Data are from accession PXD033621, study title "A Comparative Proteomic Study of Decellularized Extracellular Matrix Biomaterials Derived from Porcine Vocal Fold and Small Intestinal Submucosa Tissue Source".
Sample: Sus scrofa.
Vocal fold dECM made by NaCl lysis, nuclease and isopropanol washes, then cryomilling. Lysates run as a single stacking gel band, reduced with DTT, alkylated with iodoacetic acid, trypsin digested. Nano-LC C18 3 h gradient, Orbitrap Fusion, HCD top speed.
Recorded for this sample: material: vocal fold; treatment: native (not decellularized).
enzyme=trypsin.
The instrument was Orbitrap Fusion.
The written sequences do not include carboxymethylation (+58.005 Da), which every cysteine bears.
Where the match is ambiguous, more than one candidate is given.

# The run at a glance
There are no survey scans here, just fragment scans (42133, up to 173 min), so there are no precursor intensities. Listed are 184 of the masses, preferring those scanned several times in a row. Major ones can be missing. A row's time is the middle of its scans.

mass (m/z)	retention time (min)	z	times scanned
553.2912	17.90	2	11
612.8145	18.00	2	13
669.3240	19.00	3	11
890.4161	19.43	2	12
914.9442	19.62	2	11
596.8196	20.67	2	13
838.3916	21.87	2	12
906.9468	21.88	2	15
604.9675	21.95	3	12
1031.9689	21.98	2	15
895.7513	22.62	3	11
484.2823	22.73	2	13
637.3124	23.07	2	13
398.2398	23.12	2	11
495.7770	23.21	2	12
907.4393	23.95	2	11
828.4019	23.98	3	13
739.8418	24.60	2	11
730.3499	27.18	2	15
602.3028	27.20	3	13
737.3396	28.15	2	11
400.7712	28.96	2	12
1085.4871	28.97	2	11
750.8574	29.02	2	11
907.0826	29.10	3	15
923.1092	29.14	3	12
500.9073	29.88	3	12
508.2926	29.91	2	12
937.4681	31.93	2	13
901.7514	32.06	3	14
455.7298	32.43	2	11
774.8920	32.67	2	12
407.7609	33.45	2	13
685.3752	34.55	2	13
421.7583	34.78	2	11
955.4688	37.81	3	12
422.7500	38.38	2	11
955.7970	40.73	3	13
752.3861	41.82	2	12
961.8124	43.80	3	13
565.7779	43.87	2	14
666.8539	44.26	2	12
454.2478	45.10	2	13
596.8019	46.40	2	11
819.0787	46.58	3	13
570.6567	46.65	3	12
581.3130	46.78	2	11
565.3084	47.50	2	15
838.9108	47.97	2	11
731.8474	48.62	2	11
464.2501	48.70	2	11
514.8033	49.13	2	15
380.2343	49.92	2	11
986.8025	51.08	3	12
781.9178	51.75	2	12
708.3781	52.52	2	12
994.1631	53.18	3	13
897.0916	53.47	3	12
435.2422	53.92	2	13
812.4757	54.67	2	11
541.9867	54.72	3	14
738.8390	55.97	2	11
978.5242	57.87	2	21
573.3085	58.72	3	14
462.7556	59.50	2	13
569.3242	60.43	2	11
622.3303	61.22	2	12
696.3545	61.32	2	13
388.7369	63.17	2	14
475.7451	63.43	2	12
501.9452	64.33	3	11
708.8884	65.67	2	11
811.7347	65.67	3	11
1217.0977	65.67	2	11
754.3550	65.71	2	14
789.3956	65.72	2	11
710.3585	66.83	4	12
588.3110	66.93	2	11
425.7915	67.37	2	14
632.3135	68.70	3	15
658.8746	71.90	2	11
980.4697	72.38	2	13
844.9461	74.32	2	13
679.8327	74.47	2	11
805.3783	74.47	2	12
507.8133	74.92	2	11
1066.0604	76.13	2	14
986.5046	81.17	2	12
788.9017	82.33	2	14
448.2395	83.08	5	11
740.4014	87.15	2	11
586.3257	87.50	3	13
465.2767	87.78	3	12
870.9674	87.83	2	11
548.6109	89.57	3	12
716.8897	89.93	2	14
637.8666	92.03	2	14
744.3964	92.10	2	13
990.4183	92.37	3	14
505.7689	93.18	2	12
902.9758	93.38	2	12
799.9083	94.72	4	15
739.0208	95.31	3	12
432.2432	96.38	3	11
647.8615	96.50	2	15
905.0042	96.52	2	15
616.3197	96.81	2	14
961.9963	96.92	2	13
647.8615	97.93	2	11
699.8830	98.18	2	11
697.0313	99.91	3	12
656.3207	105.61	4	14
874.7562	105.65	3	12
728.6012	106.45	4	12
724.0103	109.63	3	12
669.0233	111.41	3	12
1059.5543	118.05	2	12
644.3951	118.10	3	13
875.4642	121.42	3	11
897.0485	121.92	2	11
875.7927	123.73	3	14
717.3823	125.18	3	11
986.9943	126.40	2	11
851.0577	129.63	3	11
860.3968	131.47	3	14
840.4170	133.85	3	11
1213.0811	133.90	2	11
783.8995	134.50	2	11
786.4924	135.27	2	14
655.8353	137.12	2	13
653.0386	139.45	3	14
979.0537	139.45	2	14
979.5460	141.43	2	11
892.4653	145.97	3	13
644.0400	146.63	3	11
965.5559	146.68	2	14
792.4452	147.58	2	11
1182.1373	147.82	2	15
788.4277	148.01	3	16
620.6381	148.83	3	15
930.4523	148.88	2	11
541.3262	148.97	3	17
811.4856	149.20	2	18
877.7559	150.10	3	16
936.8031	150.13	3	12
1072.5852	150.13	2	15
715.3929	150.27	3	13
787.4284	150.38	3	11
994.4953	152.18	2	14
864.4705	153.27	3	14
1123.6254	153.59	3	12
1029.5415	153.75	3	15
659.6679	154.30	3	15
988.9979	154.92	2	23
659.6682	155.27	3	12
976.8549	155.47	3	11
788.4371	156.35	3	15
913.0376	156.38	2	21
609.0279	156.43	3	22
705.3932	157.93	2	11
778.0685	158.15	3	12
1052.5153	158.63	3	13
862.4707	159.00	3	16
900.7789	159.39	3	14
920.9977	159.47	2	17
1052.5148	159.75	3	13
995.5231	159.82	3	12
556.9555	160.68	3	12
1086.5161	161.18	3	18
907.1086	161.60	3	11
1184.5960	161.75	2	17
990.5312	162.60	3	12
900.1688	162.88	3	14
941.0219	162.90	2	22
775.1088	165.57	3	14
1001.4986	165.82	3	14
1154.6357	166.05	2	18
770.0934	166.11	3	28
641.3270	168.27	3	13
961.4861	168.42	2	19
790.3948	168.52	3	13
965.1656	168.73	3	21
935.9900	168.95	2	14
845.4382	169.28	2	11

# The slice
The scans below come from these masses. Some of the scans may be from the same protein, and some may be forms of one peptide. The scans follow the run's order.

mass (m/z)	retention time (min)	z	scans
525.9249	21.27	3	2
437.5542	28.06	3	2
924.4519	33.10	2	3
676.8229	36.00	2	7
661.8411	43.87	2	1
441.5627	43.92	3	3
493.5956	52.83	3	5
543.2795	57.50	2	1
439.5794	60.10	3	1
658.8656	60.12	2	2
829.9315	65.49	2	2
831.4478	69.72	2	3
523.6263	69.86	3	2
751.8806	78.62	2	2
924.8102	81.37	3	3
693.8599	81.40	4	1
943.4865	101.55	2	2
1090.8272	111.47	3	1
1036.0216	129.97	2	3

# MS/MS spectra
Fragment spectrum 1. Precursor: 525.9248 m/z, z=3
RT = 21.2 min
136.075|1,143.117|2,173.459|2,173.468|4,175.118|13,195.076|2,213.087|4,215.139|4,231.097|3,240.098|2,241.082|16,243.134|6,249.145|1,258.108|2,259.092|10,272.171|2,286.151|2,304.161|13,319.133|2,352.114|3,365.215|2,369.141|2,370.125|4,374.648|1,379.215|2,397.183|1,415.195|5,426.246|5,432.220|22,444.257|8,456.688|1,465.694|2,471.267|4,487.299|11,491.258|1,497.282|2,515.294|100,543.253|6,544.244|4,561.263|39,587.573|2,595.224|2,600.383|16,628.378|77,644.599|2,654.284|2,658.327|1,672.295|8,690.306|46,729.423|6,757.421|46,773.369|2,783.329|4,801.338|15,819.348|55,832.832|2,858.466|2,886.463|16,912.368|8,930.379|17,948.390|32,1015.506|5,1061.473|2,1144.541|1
Hits:
- RVSTALEEEEQER | 99%
Protein: Myomesin 2 (MYOM2, A0A8D1E6J6)
Ion assignments: 175.118 (y1), 215.139 (int LE-CO), 231.097 (int EE-CO), 240.098 (int EQ-H2O), 241.082 (int EE-H2O), 243.134 (int LE), 249.145 (b5-H2O++), 258.108 (int EQ), 259.092 (int EE), 286.151 (y2-H2O), 304.161 (y2), 379.215 (b7++), 415.195 (y3-NH3), 426.246 (b4-H2O), 432.220 (y3), 444.257 (b4), 465.694 (y7-H2O++), 487.299 (a5), 497.282 (b5-H2O), 515.294 (b5), 543.253 (y4-H2O), 561.263 (y4), 600.383 (a6), 628.378 (b6), 672.295 (y5-H2O), 690.306 (y5), 729.423 (a7), 757.421 (b7), 801.338 (y6-H2O), 819.348 (y6), 858.466 (a8), 886.463 (b8), 930.379 (y7-H2O), 948.390 (y7), 1015.506 (b9), 1061.473 (y8), 1144.541 (b10)

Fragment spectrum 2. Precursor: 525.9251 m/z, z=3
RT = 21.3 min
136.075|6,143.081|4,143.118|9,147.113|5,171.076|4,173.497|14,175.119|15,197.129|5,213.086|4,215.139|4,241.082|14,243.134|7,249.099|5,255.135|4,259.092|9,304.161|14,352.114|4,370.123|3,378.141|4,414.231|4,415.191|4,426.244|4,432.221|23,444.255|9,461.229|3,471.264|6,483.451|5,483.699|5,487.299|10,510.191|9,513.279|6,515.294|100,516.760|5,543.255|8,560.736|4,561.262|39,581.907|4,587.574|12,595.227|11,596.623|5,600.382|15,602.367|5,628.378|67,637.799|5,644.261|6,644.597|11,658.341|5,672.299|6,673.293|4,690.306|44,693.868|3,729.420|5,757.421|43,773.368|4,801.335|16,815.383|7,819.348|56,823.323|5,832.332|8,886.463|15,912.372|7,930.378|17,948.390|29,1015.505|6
The same precursor as scan 1 and at about the same time. Shared peaks include scan 1's b9, y1, y2, y3, y4, y5, y6 and y7.
Hits:
- RVSTALEEEEQER | 99%
Protein: Myomesin 2 (MYOM2, A0A8D1E6J6)
Ion assignments: 175.119 (y1), 215.139 (int LE-CO), 241.082 (int EE-H2O), 243.134 (int LE), 259.092 (int EE), 304.161 (y2), 415.191 (y3-NH3), 426.244 (b4-H2O), 432.221 (y3), 444.255 (b4), 487.299 (a5), 515.294 (b5), 543.255 (y4-H2O), 561.262 (y4), 600.382 (a6), 628.378 (b6), 672.299 (y5-H2O), 690.306 (y5), 729.420 (a7), 757.421 (b7), 801.335 (y6-H2O), 819.348 (y6), 886.463 (b8), 930.378 (y7-H2O), 948.390 (y7), 1015.505 (b9)

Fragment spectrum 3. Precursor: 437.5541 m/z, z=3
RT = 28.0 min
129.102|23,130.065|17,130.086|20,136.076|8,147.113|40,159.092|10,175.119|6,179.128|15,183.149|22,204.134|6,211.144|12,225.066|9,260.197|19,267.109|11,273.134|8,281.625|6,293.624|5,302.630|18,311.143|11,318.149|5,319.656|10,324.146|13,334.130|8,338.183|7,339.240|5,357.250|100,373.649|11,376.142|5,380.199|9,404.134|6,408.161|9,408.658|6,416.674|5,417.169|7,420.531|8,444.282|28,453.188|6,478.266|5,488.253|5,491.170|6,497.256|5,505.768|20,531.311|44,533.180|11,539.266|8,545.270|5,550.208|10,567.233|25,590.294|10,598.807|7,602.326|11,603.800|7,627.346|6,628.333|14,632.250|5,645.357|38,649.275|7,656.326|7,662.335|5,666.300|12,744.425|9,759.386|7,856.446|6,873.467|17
Hits:
- NWHEVNSSPLK | 99%
Protein: Myomesin 2 (MYOM2, A0A8D1E6J6)
Ion assignments: 129.102 (y1-H2O), 130.086 (y1-NH3), 147.113 (y1), 159.092 (imm. W), 179.128 (y3++), 183.149 (int PL-CO), 211.144 (int PL), 260.197 (y2), 267.109 (int HE), 273.134 (a2), 324.146 (int WH), 339.240 (y3-H2O), 357.250 (y3), 444.282 (y4), 453.188 (int WHE), 497.256 (y9-NH3++), 505.768 (y9++), 531.311 (y5), 550.208 (b4-NH3), 567.233 (b4), 590.294 (y10-NH3++), 598.807 (y10++), 627.346 (y6-H2O), 628.333 (y6-NH3), 645.357 (y6), 649.275 (b5-NH3), 666.300 (b5), 744.425 (y7), 856.446 (y8-NH3), 873.467 (y8)

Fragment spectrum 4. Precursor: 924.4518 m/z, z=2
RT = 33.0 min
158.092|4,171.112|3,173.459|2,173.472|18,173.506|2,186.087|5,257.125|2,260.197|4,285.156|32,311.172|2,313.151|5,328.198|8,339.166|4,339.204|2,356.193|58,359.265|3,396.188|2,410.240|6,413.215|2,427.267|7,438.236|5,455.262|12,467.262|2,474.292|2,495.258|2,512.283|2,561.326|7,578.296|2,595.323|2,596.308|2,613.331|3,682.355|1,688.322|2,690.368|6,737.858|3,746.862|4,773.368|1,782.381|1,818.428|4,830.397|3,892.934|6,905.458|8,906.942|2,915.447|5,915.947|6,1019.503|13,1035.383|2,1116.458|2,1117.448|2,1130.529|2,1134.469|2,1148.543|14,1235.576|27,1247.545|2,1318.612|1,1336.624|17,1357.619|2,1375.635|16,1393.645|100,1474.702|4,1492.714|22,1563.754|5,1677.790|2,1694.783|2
Hits:
- AVNAVGTSENSQESDVIK | 99%
Protein: Myomesin 2 (MYOM2, A0A8D1E6J6)
Ion assignments: 158.092 (int NA-CO), 171.112 (b2), 186.087 (int NA), 260.197 (y2), 285.156 (b3), 328.198 (a4), 339.166 (b4-NH3), 356.193 (b4), 359.265 (y3), 427.267 (a5), 438.236 (b5-NH3), 455.262 (b5), 474.292 (y4), 495.258 (b6-NH3), 512.283 (b6), 561.326 (y5), 595.323 (b7-H2O), 596.308 (b7-NH3), 613.331 (b7), 682.355 (b8-H2O), 688.322 (y13-H2O++), 690.368 (y6), 737.858 (y14-H2O++), 746.862 (y14++), 773.368 (y15-H2O++), 782.381 (y15++), 818.428 (y7), 830.397 (y16-H2O++), 905.458 (y8), 915.447 (precursor-H2O++), 915.947 (precursor-NH3++), 1019.503 (y9), 1130.529 (y10-H2O), 1148.543 (y10), 1235.576 (y11), 1318.612 (y12-H2O), 1336.624 (y12), 1375.635 (y13-H2O), 1393.645 (y13), 1474.702 (y14-H2O), 1492.714 (y14), 1563.754 (y15), 1677.790 (y16)

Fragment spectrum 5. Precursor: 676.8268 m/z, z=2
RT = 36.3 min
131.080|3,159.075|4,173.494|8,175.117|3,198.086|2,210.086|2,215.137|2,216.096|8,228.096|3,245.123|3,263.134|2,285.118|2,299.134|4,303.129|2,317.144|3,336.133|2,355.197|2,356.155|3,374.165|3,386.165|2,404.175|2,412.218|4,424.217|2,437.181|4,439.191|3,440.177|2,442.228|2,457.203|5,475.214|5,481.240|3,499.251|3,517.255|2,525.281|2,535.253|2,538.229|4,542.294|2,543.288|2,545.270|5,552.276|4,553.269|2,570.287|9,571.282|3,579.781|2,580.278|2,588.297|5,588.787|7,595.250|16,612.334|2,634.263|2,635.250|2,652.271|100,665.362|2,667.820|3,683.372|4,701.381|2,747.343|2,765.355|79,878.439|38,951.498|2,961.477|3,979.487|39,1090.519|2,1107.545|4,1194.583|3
Hits:
- ASSQTLLGGTTCR | 99%
Protein: Myomesin 2 (MYOM2, A0A8D1E6J6)
Ion assignments: 131.080 (a2), 159.075 (b2), 175.117 (y1), 198.086 (int SQ-H2O), 215.137 (int TL), 216.096 (int SQ), 228.096 (b3-H2O), 285.118 (int SSQ-H2O), 299.134 (int SQT-H2O), 303.129 (int SSQ), 317.144 (int SQT), 336.133 (y2), 356.155 (b4-H2O), 374.165 (b4), 404.175 (int SSQT), 437.181 (y3), 457.203 (b5-H2O), 475.214 (b5), 481.240 (y9-H2O++), 538.229 (y4), 545.270 (y10-H2O++), 570.287 (b6-H2O), 588.297 (b6), 588.787 (y11-H2O++), 595.250 (y5), 634.263 (y6-H2O), 635.250 (y6-NH3), 652.271 (y6), 667.820 (precursor-H2O++), 683.372 (b7-H2O), 701.381 (b7), 747.343 (y7-H2O), 765.355 (y7), 878.439 (y8), 961.477 (y9-H2O), 979.487 (y9), 1090.519 (y10-NH3), 1107.545 (y10), 1194.583 (y11)

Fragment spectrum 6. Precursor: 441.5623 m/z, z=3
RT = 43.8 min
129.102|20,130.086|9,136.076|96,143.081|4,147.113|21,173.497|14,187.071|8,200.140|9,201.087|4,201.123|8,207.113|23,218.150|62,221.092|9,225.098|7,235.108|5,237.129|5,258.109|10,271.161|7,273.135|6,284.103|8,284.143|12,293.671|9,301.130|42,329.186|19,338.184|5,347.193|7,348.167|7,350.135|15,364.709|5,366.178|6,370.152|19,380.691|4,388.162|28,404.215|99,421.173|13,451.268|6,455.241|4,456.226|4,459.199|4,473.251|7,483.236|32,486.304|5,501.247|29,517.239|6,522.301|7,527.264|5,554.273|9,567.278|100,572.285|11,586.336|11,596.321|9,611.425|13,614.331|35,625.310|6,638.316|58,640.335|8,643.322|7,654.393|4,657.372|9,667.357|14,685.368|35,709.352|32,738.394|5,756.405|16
Hits:
- YHSLLAAYGEAK | 99%
Protein: Myomesin 2 (MYOM2, A0A8D1E6J6)
Ion assignments: 129.102 (y1-H2O), 130.086 (y1-NH3), 136.076 (imm. Y), 143.081 (int AA), 147.113 (y1), 187.071 (int GE), 200.140 (y2-H2O), 201.087 (int EA), 201.123 (y2-NH3), 207.113 (int AY-CO), 218.150 (y2), 221.092 (int YG), 225.098 (int HS), 235.108 (int AY), 258.109 (int GEA), 273.135 (a2), 284.143 (y5++), 301.130 (b2), 329.186 (y3-H2O), 338.184 (int HSL), 347.193 (y3), 350.135 (int YGE), 370.152 (b3-H2O), 388.162 (b3), 404.215 (y4), 421.173 (int AYGE), 451.268 (int HSLL), 473.251 (a4), 483.236 (b4-H2O), 501.247 (b4), 567.278 (y5), 586.336 (a5), 596.321 (b5-H2O), 614.331 (b5), 638.316 (y6), 657.372 (a6), 667.357 (b6-H2O), 685.368 (b6), 709.352 (y7), 738.394 (b7-H2O), 756.405 (b7)

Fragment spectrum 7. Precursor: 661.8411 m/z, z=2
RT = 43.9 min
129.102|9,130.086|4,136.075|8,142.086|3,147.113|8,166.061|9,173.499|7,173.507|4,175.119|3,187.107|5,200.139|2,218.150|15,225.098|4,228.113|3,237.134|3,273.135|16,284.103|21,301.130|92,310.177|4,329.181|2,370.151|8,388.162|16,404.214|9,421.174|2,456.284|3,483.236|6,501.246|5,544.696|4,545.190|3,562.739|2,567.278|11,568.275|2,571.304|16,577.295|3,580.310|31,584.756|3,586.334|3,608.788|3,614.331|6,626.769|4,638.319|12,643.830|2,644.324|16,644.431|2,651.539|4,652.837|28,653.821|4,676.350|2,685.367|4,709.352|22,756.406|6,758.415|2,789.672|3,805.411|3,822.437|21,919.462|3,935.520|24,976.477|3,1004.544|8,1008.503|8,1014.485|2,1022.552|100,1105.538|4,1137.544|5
Same neutral mass as scan 6, in a different charge state and at about the same time. Recurring here: that scan's b6, b7, y1, y2, y4, y5, y6 and y7.
Hits:
- YHSLLAAYGEAK | 99%
Protein: Myomesin 2 (MYOM2, A0A8D1E6J6)
Ion assignments: 129.102 (y1-H2O), 130.086 (y1-NH3), 136.075 (imm. Y), 147.113 (y1), 200.139 (y2-H2O), 218.150 (y2), 225.098 (int HS), 273.135 (a2), 301.130 (b2), 329.181 (y3-H2O), 370.151 (b3-H2O), 388.162 (b3), 404.214 (y4), 421.174 (int AYGE), 483.236 (b4-H2O), 501.246 (b4), 567.278 (y5), 571.304 (y11-H2O++), 580.310 (y11++), 586.334 (a5), 614.331 (b5), 638.319 (y6), 652.837 (precursor-H2O++), 685.367 (b6), 709.352 (y7), 756.406 (b7), 805.411 (y8-NH3), 822.437 (y8), 919.462 (b8), 935.520 (y9), 1004.544 (y10-H2O), 1022.552 (y10), 1105.538 (b10)

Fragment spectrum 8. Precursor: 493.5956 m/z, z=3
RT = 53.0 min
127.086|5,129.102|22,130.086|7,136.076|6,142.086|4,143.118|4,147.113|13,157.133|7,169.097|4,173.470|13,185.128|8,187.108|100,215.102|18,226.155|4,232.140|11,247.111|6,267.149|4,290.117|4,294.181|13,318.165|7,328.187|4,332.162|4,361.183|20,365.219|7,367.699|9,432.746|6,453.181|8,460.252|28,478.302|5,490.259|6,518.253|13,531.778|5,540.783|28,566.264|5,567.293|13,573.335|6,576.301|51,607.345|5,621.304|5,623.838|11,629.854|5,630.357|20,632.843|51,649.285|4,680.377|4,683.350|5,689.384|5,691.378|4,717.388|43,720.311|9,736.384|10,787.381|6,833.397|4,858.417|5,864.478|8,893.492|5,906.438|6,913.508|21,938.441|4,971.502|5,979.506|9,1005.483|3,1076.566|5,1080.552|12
Hits:
- ICKYPVSGLVEGR | 99%
Protein: Myomesin 2 (MYOM2, A0A8D1E6J6)
Ion assignments: 136.076 (imm. Y), 232.140 (y2), 247.111 (a2), 332.162 (b5++), 361.183 (y3), 453.181 (int CKY), 460.252 (y4), 566.264 (b4), 573.335 (y5), 630.357 (y6), 683.350 (y12++), 717.388 (y7), 906.438 (b8), 913.508 (y9), 1076.566 (y10)
Looks chimeric with: DVIATDKEEIAFK/3 at m/z 493.60, with 147.113 (y1), 215.102 (b2), 294.181 (y2), 328.187 (b3), 365.219 (y3), 478.302 (y4), 607.345 (y5), 736.384 (y6), 864.478 (y7), 979.506 (y8), 1080.552 (y9)

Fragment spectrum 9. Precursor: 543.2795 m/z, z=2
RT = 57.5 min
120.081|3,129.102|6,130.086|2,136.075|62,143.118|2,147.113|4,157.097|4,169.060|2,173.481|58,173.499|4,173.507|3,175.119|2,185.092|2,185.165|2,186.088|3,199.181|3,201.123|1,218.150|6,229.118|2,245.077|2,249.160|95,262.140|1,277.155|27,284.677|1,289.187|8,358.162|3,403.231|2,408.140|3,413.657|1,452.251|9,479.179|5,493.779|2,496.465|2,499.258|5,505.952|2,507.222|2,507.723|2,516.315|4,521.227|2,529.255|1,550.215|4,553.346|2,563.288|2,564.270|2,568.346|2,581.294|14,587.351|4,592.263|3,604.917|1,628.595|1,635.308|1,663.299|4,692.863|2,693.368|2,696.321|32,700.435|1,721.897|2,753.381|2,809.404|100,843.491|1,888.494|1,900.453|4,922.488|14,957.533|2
Hits:
- YLLDEYAAK | 99%
Protein: Myomesin 2 (MYOM2, A0A8D1E6J6)
Ion assignments: 129.102 (y1-H2O), 130.086 (y1-NH3), 136.075 (imm. Y), 147.113 (y1), 201.123 (y2-NH3), 218.150 (y2), 229.118 (int LD), 245.077 (int DE), 249.160 (a2), 277.155 (b2), 289.187 (y3), 358.162 (int LDE), 408.140 (int DEY), 452.251 (y4), 479.179 (int DEYA), 521.227 (int LDEY), 563.288 (y5-H2O), 564.270 (y5-NH3), 581.294 (y5), 696.321 (y6), 809.404 (y7), 922.488 (y8)

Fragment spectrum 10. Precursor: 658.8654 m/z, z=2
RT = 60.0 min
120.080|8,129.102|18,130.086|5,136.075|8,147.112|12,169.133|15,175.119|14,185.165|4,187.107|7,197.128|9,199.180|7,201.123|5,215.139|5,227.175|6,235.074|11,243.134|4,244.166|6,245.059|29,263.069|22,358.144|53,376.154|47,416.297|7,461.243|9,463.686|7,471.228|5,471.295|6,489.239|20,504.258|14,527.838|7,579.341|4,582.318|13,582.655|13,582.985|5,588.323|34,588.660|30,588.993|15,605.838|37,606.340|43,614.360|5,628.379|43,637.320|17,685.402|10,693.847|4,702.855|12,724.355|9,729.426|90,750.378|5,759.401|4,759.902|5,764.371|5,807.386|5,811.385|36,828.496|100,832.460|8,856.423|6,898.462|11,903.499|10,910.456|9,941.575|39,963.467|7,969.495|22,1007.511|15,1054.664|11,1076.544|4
Hits:
- CTLLVTPDLKR | 99%
Protein: Myomesin 2 (MYOM2, A0A8D1E6J6)
Ion assignments: 175.119 (y1), 197.128 (int TL-H2O), 199.180 (int LL-CO), 201.123 (int VT), 215.139 (int TL), 227.175 (int LL), 235.074 (a2), 245.059 (b2-H2O), 263.069 (b2), 358.144 (b3-H2O), 376.154 (b3), 416.297 (y3), 461.243 (a4), 471.228 (b4-H2O), 471.295 (y8++), 489.239 (b4), 527.838 (y9++), 628.379 (y5), 729.426 (y6), 828.496 (y7), 941.575 (y8), 1054.664 (y9)

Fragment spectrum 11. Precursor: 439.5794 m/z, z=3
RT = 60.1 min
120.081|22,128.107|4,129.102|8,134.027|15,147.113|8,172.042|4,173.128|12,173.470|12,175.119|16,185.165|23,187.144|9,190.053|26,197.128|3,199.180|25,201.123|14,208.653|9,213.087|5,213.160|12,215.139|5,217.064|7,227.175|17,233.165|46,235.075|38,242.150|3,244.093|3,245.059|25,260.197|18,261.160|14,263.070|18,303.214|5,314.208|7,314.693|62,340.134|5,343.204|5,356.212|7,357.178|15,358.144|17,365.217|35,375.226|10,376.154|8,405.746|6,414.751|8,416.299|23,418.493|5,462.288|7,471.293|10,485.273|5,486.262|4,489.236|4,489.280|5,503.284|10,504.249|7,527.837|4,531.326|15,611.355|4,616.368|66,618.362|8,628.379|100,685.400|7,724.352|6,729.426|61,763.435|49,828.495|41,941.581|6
Same neutral mass as scan 10, at another charge and at about the same time. Shared peaks include scan 10's y1, y3, y5, y6, y7, y8, y8++ and y9++.
Hits:
- CTLLVTPDLKR | 99%
Protein: Myomesin 2 (MYOM2, A0A8D1E6J6)
Ion assignments: 134.027 (a1), 173.128 (int VT-CO), 175.119 (y1), 185.165 (int LV-CO), 187.144 (int TL-CO), 197.128 (int TL-H2O), 199.180 (int LL-CO), 201.123 (int VT), 208.653 (y3++), 213.087 (int PD), 213.160 (int LV), 215.139 (int TL), 227.175 (int LL), 235.075 (a2), 245.059 (b2-H2O), 263.070 (b2), 303.214 (y2), 314.208 (int LVT), 314.693 (y5++), 356.212 (y6-H2O++), 358.144 (b3-H2O), 365.217 (y6++), 376.154 (b3), 405.746 (y7-H2O++), 414.751 (y7++), 416.299 (y3), 462.288 (y8-H2O++), 471.293 (y8++), 489.236 (b4), 527.837 (y9++), 531.326 (y4), 611.355 (y5-NH3), 628.379 (y5), 729.426 (y6), 828.495 (y7), 941.581 (y8)

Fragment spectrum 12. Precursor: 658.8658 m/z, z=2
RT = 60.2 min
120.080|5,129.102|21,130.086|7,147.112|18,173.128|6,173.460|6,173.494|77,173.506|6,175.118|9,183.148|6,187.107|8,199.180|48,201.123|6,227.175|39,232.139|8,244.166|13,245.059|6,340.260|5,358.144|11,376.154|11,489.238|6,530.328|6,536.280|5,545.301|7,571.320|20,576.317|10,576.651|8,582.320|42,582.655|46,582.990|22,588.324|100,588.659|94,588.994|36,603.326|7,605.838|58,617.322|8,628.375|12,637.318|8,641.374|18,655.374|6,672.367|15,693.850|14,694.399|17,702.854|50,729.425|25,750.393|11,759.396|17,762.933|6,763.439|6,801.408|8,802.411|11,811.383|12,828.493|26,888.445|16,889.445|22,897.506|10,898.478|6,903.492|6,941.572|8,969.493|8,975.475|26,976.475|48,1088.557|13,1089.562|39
The same neutral mass as scan 11, at another charge and at about the same time. Shared peaks include that scan's b3, b4, y1, y5, y6, y7 and y8.
Hits:
- CTLLVTPDLKR | 90%
Protein: Myomesin 2 (MYOM2, A0A8D1E6J6)
Ion assignments: 175.118 (y1), 245.059 (b2-H2O), 358.144 (b3-H2O), 376.154 (b3), 489.238 (b4), 628.375 (y5), 729.425 (y6), 828.493 (y7), 941.572 (y8)
Looks chimeric with: LLLSSETPIEGR/2 at m/z 657.87, with 227.175 (b2), 232.139 (y2), 340.260 (b3), 571.320 (y5), 672.367 (y6), 801.408 (y7), 888.445 (y8), 975.475 (y9), 1088.557 (y10)

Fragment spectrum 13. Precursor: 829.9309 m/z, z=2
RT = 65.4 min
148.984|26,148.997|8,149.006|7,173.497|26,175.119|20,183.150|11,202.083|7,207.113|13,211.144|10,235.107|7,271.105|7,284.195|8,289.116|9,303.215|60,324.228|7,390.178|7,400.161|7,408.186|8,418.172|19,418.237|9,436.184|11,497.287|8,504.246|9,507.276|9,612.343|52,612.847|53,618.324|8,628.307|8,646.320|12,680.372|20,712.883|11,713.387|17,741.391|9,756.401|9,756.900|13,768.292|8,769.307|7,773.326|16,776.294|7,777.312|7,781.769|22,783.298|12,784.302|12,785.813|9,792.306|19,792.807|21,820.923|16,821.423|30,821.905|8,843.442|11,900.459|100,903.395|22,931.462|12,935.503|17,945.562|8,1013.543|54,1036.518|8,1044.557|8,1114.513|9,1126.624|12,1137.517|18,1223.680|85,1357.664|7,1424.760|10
Hits:
- FSGGSPILGYYVDKR | 50%
- FSGGSPIIGYYVDKR | 50%
The I/L forms fit the peaks equally well.
Protein: Myomesin 2 (MYOM2, A0A8D1E6J6)
Ion assignments (best match): 175.119 (y1), 183.150 (int PI-CO), 202.083 (int SGG), 207.113 (a2), 211.144 (int PI), 235.107 (b2), 284.195 (int ILG), 289.116 (int SGGS), 303.215 (y2), 324.228 (int PIL), 408.186 (a5), 418.172 (b5-H2O), 418.237 (y3), 436.184 (b5), 507.276 (y8++), 612.343 (y10++), 612.847 (y10++ 13C), 618.324 (a7), 628.307 (b7-H2O), 646.320 (b7), 680.372 (y5), 712.883 (y13++), 713.387 (y13++ 13C), 741.391 (b8-H2O), 756.401 (y14++), 756.900 (y14++ 13C), 820.923 (precursor-H2O++), 821.423 (precursor-NH3++), 843.442 (y6), 900.459 (y7), 1013.543 (y8), 1126.624 (y9), 1223.680 (y10), 1424.760 (y13)

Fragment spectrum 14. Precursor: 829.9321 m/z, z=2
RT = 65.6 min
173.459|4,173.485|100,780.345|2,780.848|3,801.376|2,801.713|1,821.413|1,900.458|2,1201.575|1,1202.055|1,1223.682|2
Hits:
- FSGGSPILGYYVDKR | 30%
- FSGGSPIIGYYVDKR | 30%
- none of these | 40%
The I/L forms fit the peaks equally well.
Protein: Myomesin 2 (MYOM2, A0A8D1E6J6), if the peptide is right
Ion assignments (best match): 821.413 (precursor-NH3++), 900.458 (y7), 1223.682 (y10)

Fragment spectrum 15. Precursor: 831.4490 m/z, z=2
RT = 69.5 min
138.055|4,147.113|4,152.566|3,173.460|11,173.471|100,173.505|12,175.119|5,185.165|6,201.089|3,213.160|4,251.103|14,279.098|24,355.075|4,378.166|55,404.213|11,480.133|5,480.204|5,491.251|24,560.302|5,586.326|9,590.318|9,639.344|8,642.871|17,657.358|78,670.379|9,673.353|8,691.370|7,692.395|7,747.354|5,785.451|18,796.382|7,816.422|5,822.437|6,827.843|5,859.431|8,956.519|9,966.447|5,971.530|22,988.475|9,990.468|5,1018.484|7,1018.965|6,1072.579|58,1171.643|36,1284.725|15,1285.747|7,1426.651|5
Hits:
- DYVIVTWKPPNTTK | 99%
Protein: Myomesin 2 (MYOM2, A0A8D1E6J6)
Ion assignments: 147.113 (y1), 185.165 (int VI-CO), 213.160 (int VI), 251.103 (a2), 279.098 (b2), 378.166 (b3), 491.251 (b4), 560.302 (y5), 586.326 (y10++), 590.318 (b5), 639.344 (y6-H2O), 642.871 (y11++), 657.358 (y6), 673.353 (b6-H2O), 691.370 (b6), 692.395 (y12++), 785.451 (y7), 822.437 (precursor-H2O++), 859.431 (b7-H2O), 971.530 (y8), 1072.579 (y9), 1171.643 (y10), 1284.725 (y11)

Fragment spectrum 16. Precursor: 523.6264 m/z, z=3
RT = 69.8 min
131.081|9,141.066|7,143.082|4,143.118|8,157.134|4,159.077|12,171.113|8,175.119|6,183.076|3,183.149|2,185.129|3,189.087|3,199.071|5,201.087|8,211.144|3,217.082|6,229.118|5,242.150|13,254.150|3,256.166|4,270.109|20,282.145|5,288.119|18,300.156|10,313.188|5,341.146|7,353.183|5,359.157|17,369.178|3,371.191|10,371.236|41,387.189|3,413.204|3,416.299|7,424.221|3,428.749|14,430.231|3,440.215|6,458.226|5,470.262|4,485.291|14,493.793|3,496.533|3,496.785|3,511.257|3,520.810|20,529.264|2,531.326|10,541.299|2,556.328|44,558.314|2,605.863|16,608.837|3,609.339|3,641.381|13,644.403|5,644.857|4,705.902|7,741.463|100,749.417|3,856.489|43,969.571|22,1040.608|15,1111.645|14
Hits:
- ASEAVAALDPLDLKR | 99%
Protein: Myomesin 2 (MYOM2, A0A8D1E6J6)
Ion assignments: 131.081 (a2), 141.066 (b2-H2O), 143.082 (int AA), 143.118 (int AV-CO), 157.134 (int AL-CO), 159.077 (b2), 171.113 (int AV), 175.119 (y1), 183.076 (int EA-H2O), 183.149 (int PL-CO), 185.129 (int AL), 189.087 (int SE-CO), 199.071 (int SE-H2O), 201.087 (int EA), 211.144 (int PL), 217.082 (int SE), 229.118 (int LD), 242.150 (int AVA), 256.166 (int AAL), 270.109 (b3-H2O), 282.145 (int EAV-H2O), 288.119 (b3), 300.156 (int EAV), 313.188 (int AVAA), 341.146 (b4-H2O), 359.157 (b4), 371.191 (int EAVA), 371.236 (y6++), 387.189 (int SEAV), 416.299 (y3), 428.749 (y7++), 430.231 (a5), 440.215 (b5-H2O), 458.226 (b5), 485.291 (y8++), 520.810 (y9++), 529.264 (b6), 531.326 (y4), 556.328 (y10++), 605.863 (y11++), 641.381 (y12++), 705.902 (y13++), 741.463 (y6), 749.417 (y14++), 856.489 (y7), 969.571 (y8), 1040.608 (y9), 1111.645 (y10)

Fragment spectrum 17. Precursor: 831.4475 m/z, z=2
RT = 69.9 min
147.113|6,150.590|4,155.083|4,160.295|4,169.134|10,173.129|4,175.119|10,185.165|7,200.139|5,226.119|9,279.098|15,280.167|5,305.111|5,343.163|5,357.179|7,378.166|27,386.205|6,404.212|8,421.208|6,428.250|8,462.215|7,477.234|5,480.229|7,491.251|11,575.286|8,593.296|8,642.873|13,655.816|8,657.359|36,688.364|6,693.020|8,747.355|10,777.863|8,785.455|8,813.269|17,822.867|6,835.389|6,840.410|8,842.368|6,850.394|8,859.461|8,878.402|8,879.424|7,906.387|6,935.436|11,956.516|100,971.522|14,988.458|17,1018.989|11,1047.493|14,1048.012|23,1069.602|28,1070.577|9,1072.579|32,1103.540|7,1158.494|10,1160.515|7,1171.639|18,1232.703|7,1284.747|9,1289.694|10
The same precursor as scan 15 and at about the same time. Shared peaks include that scan's y1, y6, y7, y8, y9, y10, y11 and y11++.
Hits:
- DYVIVTWKPPNTTK | 99%
Protein: Myomesin 2 (MYOM2, A0A8D1E6J6)
Ion assignments: 147.113 (y1), 279.098 (b2), 378.166 (b3), 491.251 (b4), 642.873 (y11++), 657.359 (y6), 785.455 (y7), 971.522 (y8), 1072.579 (y9), 1171.639 (y10), 1284.747 (y11)

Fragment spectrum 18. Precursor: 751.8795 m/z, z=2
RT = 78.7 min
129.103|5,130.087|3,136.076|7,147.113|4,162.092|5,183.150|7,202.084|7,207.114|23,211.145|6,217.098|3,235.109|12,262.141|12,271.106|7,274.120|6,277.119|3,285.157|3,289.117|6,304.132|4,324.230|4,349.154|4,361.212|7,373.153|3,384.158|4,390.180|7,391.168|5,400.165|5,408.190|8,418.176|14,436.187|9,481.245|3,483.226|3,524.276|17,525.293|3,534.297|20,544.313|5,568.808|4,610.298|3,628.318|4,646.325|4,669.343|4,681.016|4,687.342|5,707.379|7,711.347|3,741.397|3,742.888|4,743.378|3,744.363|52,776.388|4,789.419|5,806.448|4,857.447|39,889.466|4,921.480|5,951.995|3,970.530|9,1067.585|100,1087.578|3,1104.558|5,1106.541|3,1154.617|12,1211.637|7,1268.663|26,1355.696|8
Hits:
- FSGGSPILGYYVDK | 50%
- FSGGSPIIGYYVDK | 50%
The I/L forms fit the peaks equally well.
Protein: Myomesin 2 (MYOM2, A0A8D1E6J6)
Ion assignments (best match): 129.103 (y1-H2O), 130.087 (y1-NH3), 136.076 (imm. Y), 147.113 (y1), 183.150 (int PI-CO), 202.084 (int SGG), 207.114 (a2), 211.145 (int PI), 217.098 (b2-H2O), 235.109 (b2), 262.141 (y2), 274.120 (b3-H2O), 289.117 (int SGGS), 324.230 (int PIL), 349.154 (b4), 361.212 (y3), 384.158 (int GYY), 408.190 (a5), 418.176 (b5-H2O), 436.187 (b5), 483.226 (int GYYV), 524.276 (y4), 525.293 (y9-H2O++), 534.297 (y9++), 568.808 (y10-H2O++), 628.318 (b7-H2O), 646.325 (b7), 669.343 (y13-H2O++), 687.342 (y5), 707.379 (int PILGYY), 741.397 (b8-H2O), 742.888 (precursor-H2O++), 743.378 (precursor-NH3++), 744.363 (y6), 857.447 (y7), 970.530 (y8), 1067.585 (y9), 1154.617 (y10), 1211.637 (y11), 1268.663 (y12), 1355.696 (y13)

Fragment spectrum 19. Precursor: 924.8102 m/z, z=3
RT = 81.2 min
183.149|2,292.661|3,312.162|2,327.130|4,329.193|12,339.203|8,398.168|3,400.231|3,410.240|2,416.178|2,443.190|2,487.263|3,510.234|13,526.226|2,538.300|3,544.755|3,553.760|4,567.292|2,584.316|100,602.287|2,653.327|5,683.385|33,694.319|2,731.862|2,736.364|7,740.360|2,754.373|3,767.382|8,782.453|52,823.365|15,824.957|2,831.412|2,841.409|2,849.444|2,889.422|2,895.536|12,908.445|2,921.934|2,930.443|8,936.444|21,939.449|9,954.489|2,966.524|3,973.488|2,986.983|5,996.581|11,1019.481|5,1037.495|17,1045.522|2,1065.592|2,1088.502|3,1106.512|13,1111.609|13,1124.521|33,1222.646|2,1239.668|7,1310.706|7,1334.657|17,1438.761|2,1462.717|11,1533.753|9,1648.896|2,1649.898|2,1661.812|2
Hits:
- HGLSDPSEITSPIQAQDTIVVPSAPGR | 99%
Protein: Myomesin 2 (MYOM2, A0A8D1E6J6)
Ion assignments: 292.661 (y6++), 329.193 (y3), 339.203 (int PIQ), 400.231 (y4), 410.240 (int PIQA), 416.178 (int AQDT), 443.190 (int QAQD), 487.263 (y5), 510.234 (b5), 538.300 (int PIQAQ), 553.760 (b11-H2O++), 567.292 (y6-NH3), 584.316 (y6), 602.287 (b12-H2O++), 653.327 (int PIQAQD), 683.385 (y7), 694.319 (b7), 731.862 (b14++), 767.382 (b15++), 782.453 (y8), 823.365 (b8), 824.957 (y16++), 831.412 (b16++), 895.536 (y9), 908.445 (a9), 930.443 (b18-H2O++), 936.444 (b9), 939.449 (b18++), 966.524 (y19-H2O++), 986.983 (b19-H2O++), 996.581 (y10), 1019.481 (b10-H2O), 1037.495 (b10), 1045.522 (b20++), 1106.512 (b11-H2O), 1111.609 (y11), 1124.521 (b11), 1222.646 (y12-NH3), 1239.668 (y12), 1310.706 (y13), 1334.657 (b13), 1438.761 (y14), 1462.717 (b14), 1533.753 (b15), 1648.896 (y16), 1649.898 (y16 13C), 1661.812 (b16)

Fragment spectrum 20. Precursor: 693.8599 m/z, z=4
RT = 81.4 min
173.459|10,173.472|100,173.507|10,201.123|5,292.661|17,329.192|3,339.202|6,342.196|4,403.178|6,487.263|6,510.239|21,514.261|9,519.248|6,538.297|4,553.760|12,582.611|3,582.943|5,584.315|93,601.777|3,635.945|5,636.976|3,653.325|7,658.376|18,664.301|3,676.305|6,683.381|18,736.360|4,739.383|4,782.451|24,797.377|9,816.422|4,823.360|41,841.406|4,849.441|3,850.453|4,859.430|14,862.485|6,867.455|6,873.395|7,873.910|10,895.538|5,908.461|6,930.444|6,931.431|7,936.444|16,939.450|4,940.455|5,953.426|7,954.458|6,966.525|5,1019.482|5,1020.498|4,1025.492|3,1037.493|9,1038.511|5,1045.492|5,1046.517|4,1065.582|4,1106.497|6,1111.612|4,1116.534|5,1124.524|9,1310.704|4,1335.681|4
The same neutral mass as scan 19, at another charge and at about the same time. The peaks in common include that scan's y5, y6, y6++, y7, y8, y9, y11 and y13.
Hits:
- HGLSDPSEITSPIQAQDTIVVPSAPGR | 99%
Protein: Myomesin 2 (MYOM2, A0A8D1E6J6)
Ion assignments: 201.123 (int LS), 292.661 (y6++), 329.192 (y3), 339.202 (int PIQ), 342.196 (y7++), 403.178 (b8-H2O++), 487.263 (y5), 519.248 (b10++), 538.297 (int PIQAQ), 553.760 (b11-H2O++), 584.315 (y6), 653.325 (int PIQAQD), 676.305 (b7-H2O), 683.381 (y7), 782.451 (y8), 823.360 (b8), 895.538 (y9), 930.444 (b18-H2O++), 936.444 (b9), 939.450 (b18++), 966.525 (y19-H2O++), 1019.482 (b10-H2O), 1037.493 (b10), 1111.612 (y11), 1124.524 (b11), 1310.704 (y13)

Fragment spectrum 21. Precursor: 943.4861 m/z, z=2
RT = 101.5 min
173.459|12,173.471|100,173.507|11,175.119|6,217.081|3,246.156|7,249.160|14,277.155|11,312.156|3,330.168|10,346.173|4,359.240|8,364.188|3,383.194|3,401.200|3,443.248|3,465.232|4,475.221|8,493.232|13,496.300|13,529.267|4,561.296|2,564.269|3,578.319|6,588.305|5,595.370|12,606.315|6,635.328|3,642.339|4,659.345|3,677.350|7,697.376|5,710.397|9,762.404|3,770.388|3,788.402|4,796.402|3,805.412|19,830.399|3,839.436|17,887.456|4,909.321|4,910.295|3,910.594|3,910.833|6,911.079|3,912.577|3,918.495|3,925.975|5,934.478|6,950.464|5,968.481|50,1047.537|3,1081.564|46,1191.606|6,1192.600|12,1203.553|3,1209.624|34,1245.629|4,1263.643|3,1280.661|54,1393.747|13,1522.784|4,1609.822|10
Hits:
- YLSELAQLEEDVHLAR | 99%
Protein: Myomesin 2 (MYOM2, A0A8D1E6J6)
Ion assignments: 175.119 (y1), 217.081 (int SE), 246.156 (y2), 249.160 (a2), 277.155 (b2), 312.156 (int LSE-H2O), 330.168 (int LSE), 346.173 (b3-H2O), 359.240 (y3), 364.188 (b3), 443.248 (int LSEL), 465.232 (a4), 475.221 (b4-H2O), 493.232 (b4), 496.300 (y4), 578.319 (a5), 588.305 (b5-H2O), 595.370 (y5), 606.315 (b5), 659.345 (b6-H2O), 677.350 (b6), 697.376 (y12++), 710.397 (y6), 796.402 (y14-H2O++), 805.412 (b7), 839.436 (y7), 918.495 (b8), 934.478 (precursor-H2O++), 950.464 (y8-H2O), 968.481 (y8), 1047.537 (b9), 1081.564 (y9), 1191.606 (y10-H2O), 1192.600 (y10-NH3), 1209.624 (y10), 1263.643 (y11-NH3), 1280.661 (y11), 1393.747 (y12), 1522.784 (y13), 1609.822 (y14)

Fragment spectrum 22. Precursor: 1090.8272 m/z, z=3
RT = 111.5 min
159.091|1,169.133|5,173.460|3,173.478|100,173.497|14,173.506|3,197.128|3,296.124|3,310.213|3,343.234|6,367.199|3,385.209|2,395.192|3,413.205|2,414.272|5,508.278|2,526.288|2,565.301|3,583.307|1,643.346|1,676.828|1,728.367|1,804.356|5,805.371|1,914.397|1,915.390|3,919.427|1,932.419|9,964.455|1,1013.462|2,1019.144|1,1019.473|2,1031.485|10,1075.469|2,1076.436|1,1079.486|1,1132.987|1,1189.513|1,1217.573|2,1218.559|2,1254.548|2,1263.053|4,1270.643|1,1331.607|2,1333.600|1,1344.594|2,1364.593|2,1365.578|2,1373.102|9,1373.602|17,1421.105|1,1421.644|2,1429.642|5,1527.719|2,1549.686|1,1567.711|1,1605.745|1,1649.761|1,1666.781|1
Hits:
- ESPVLGYFIDRCEVGTDNWVQCNDAPVK | 99%
Protein: Myomesin 2 (MYOM2, A0A8D1E6J6)
Ion assignments: 159.091 (imm. W), 296.124 (b3-H2O), 310.213 (int PVL), 343.234 (y3), 385.209 (a4), 395.192 (b4-H2O), 413.205 (b4), 414.272 (y4), 508.278 (b5-H2O), 526.288 (b5), 565.301 (b6-H2O), 583.307 (b6), 643.346 (y6), 728.367 (b7-H2O), 804.356 (y7), 914.397 (y8-H2O), 915.390 (y8-NH3), 932.419 (y8), 1031.485 (y9), 1075.469 (y18++), 1132.987 (y19++), 1217.573 (y10), 1254.548 (y21-NH3++), 1263.053 (y21++), 1331.607 (y11), 1344.594 (y22++), 1364.593 (y23-NH3++), 1373.102 (y23++), 1373.602 (y23++ 13C), 1421.644 (b12-NH3), 1429.642 (y24++), 1567.711 (b13), 1649.761 (b14-NH3), 1666.781 (b14)

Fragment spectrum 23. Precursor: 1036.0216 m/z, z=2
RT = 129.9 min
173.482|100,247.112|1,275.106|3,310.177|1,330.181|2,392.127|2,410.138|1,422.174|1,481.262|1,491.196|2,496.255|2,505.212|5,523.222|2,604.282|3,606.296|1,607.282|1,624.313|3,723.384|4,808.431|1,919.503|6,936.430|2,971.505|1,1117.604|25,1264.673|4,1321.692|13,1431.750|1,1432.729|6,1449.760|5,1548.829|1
Hits:
- LCFTVQGFPTPVVQWYK | 99%
Protein: Myomesin 2 (MYOM2, A0A8D1E6J6)
Ion assignments: 247.112 (a2), 275.106 (b2), 310.177 (y2), 392.127 (int CFT-H2O), 410.138 (int CFT), 422.174 (b3), 496.255 (y3), 505.212 (b4-H2O), 523.222 (b4), 604.282 (b5-H2O), 607.282 (y4-NH3), 624.313 (y4), 723.384 (y5), 919.503 (y7), 936.430 (b8-H2O), 1117.604 (y9), 1264.673 (y10), 1321.692 (y11), 1431.750 (y12-H2O), 1432.729 (y12-NH3), 1449.760 (y12), 1548.829 (y13)

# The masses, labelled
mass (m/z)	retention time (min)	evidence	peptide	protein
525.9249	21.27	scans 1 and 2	RVSTALEEEEQER	MYOM2
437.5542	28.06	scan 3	NWHEVNSSPLK	MYOM2
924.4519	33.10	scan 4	AVNAVGTSENSQESDVIK	MYOM2
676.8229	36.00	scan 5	ASSQTLLGGTTCR	MYOM2
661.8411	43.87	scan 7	YHSLLAAYGEAK	MYOM2
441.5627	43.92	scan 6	YHSLLAAYGEAK	MYOM2
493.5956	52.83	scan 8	ICKYPVSGLVEGR	MYOM2
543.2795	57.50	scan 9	YLLDEYAAK	MYOM2
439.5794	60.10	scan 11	CTLLVTPDLKR	MYOM2
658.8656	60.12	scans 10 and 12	CTLLVTPDLKR	MYOM2
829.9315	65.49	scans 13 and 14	FSGGSPILGYYVDKR (I or L uncertain)	MYOM2
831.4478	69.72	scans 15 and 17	DYVIVTWKPPNTTK	MYOM2
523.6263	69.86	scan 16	ASEAVAALDPLDLKR	MYOM2
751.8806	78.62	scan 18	FSGGSPILGYYVDK (I or L uncertain)	MYOM2
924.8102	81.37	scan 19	HGLSDPSEITSPIQAQDTIVVPSAPGR	MYOM2
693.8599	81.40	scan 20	HGLSDPSEITSPIQAQDTIVVPSAPGR	MYOM2
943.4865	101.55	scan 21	YLSELAQLEEDVHLAR	MYOM2
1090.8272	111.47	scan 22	ESPVLGYFIDRCEVGTDNWVQCNDAPVK	MYOM2
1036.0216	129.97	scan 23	LCFTVQGFPTPVVQWYK	MYOM2

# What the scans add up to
- Scans 1, 2, 3, 4, 5, 6, 7, 8, 9, 10, 11, 12, 13, 15, 16, 17, 18, 19, 20, 21, 22 and 23: 16 peptides of Myomesin 2 (MYOM2, A0A8D1E6J6). These scans cover residues 34-42, 70-82, 87-99, 103-114, 118-133, 195-211, 321-331, 419-473, 493-507, 613-639, 708-725, 758-772 and 778-788 of its 1484 residues. Scan 14 may belong here too.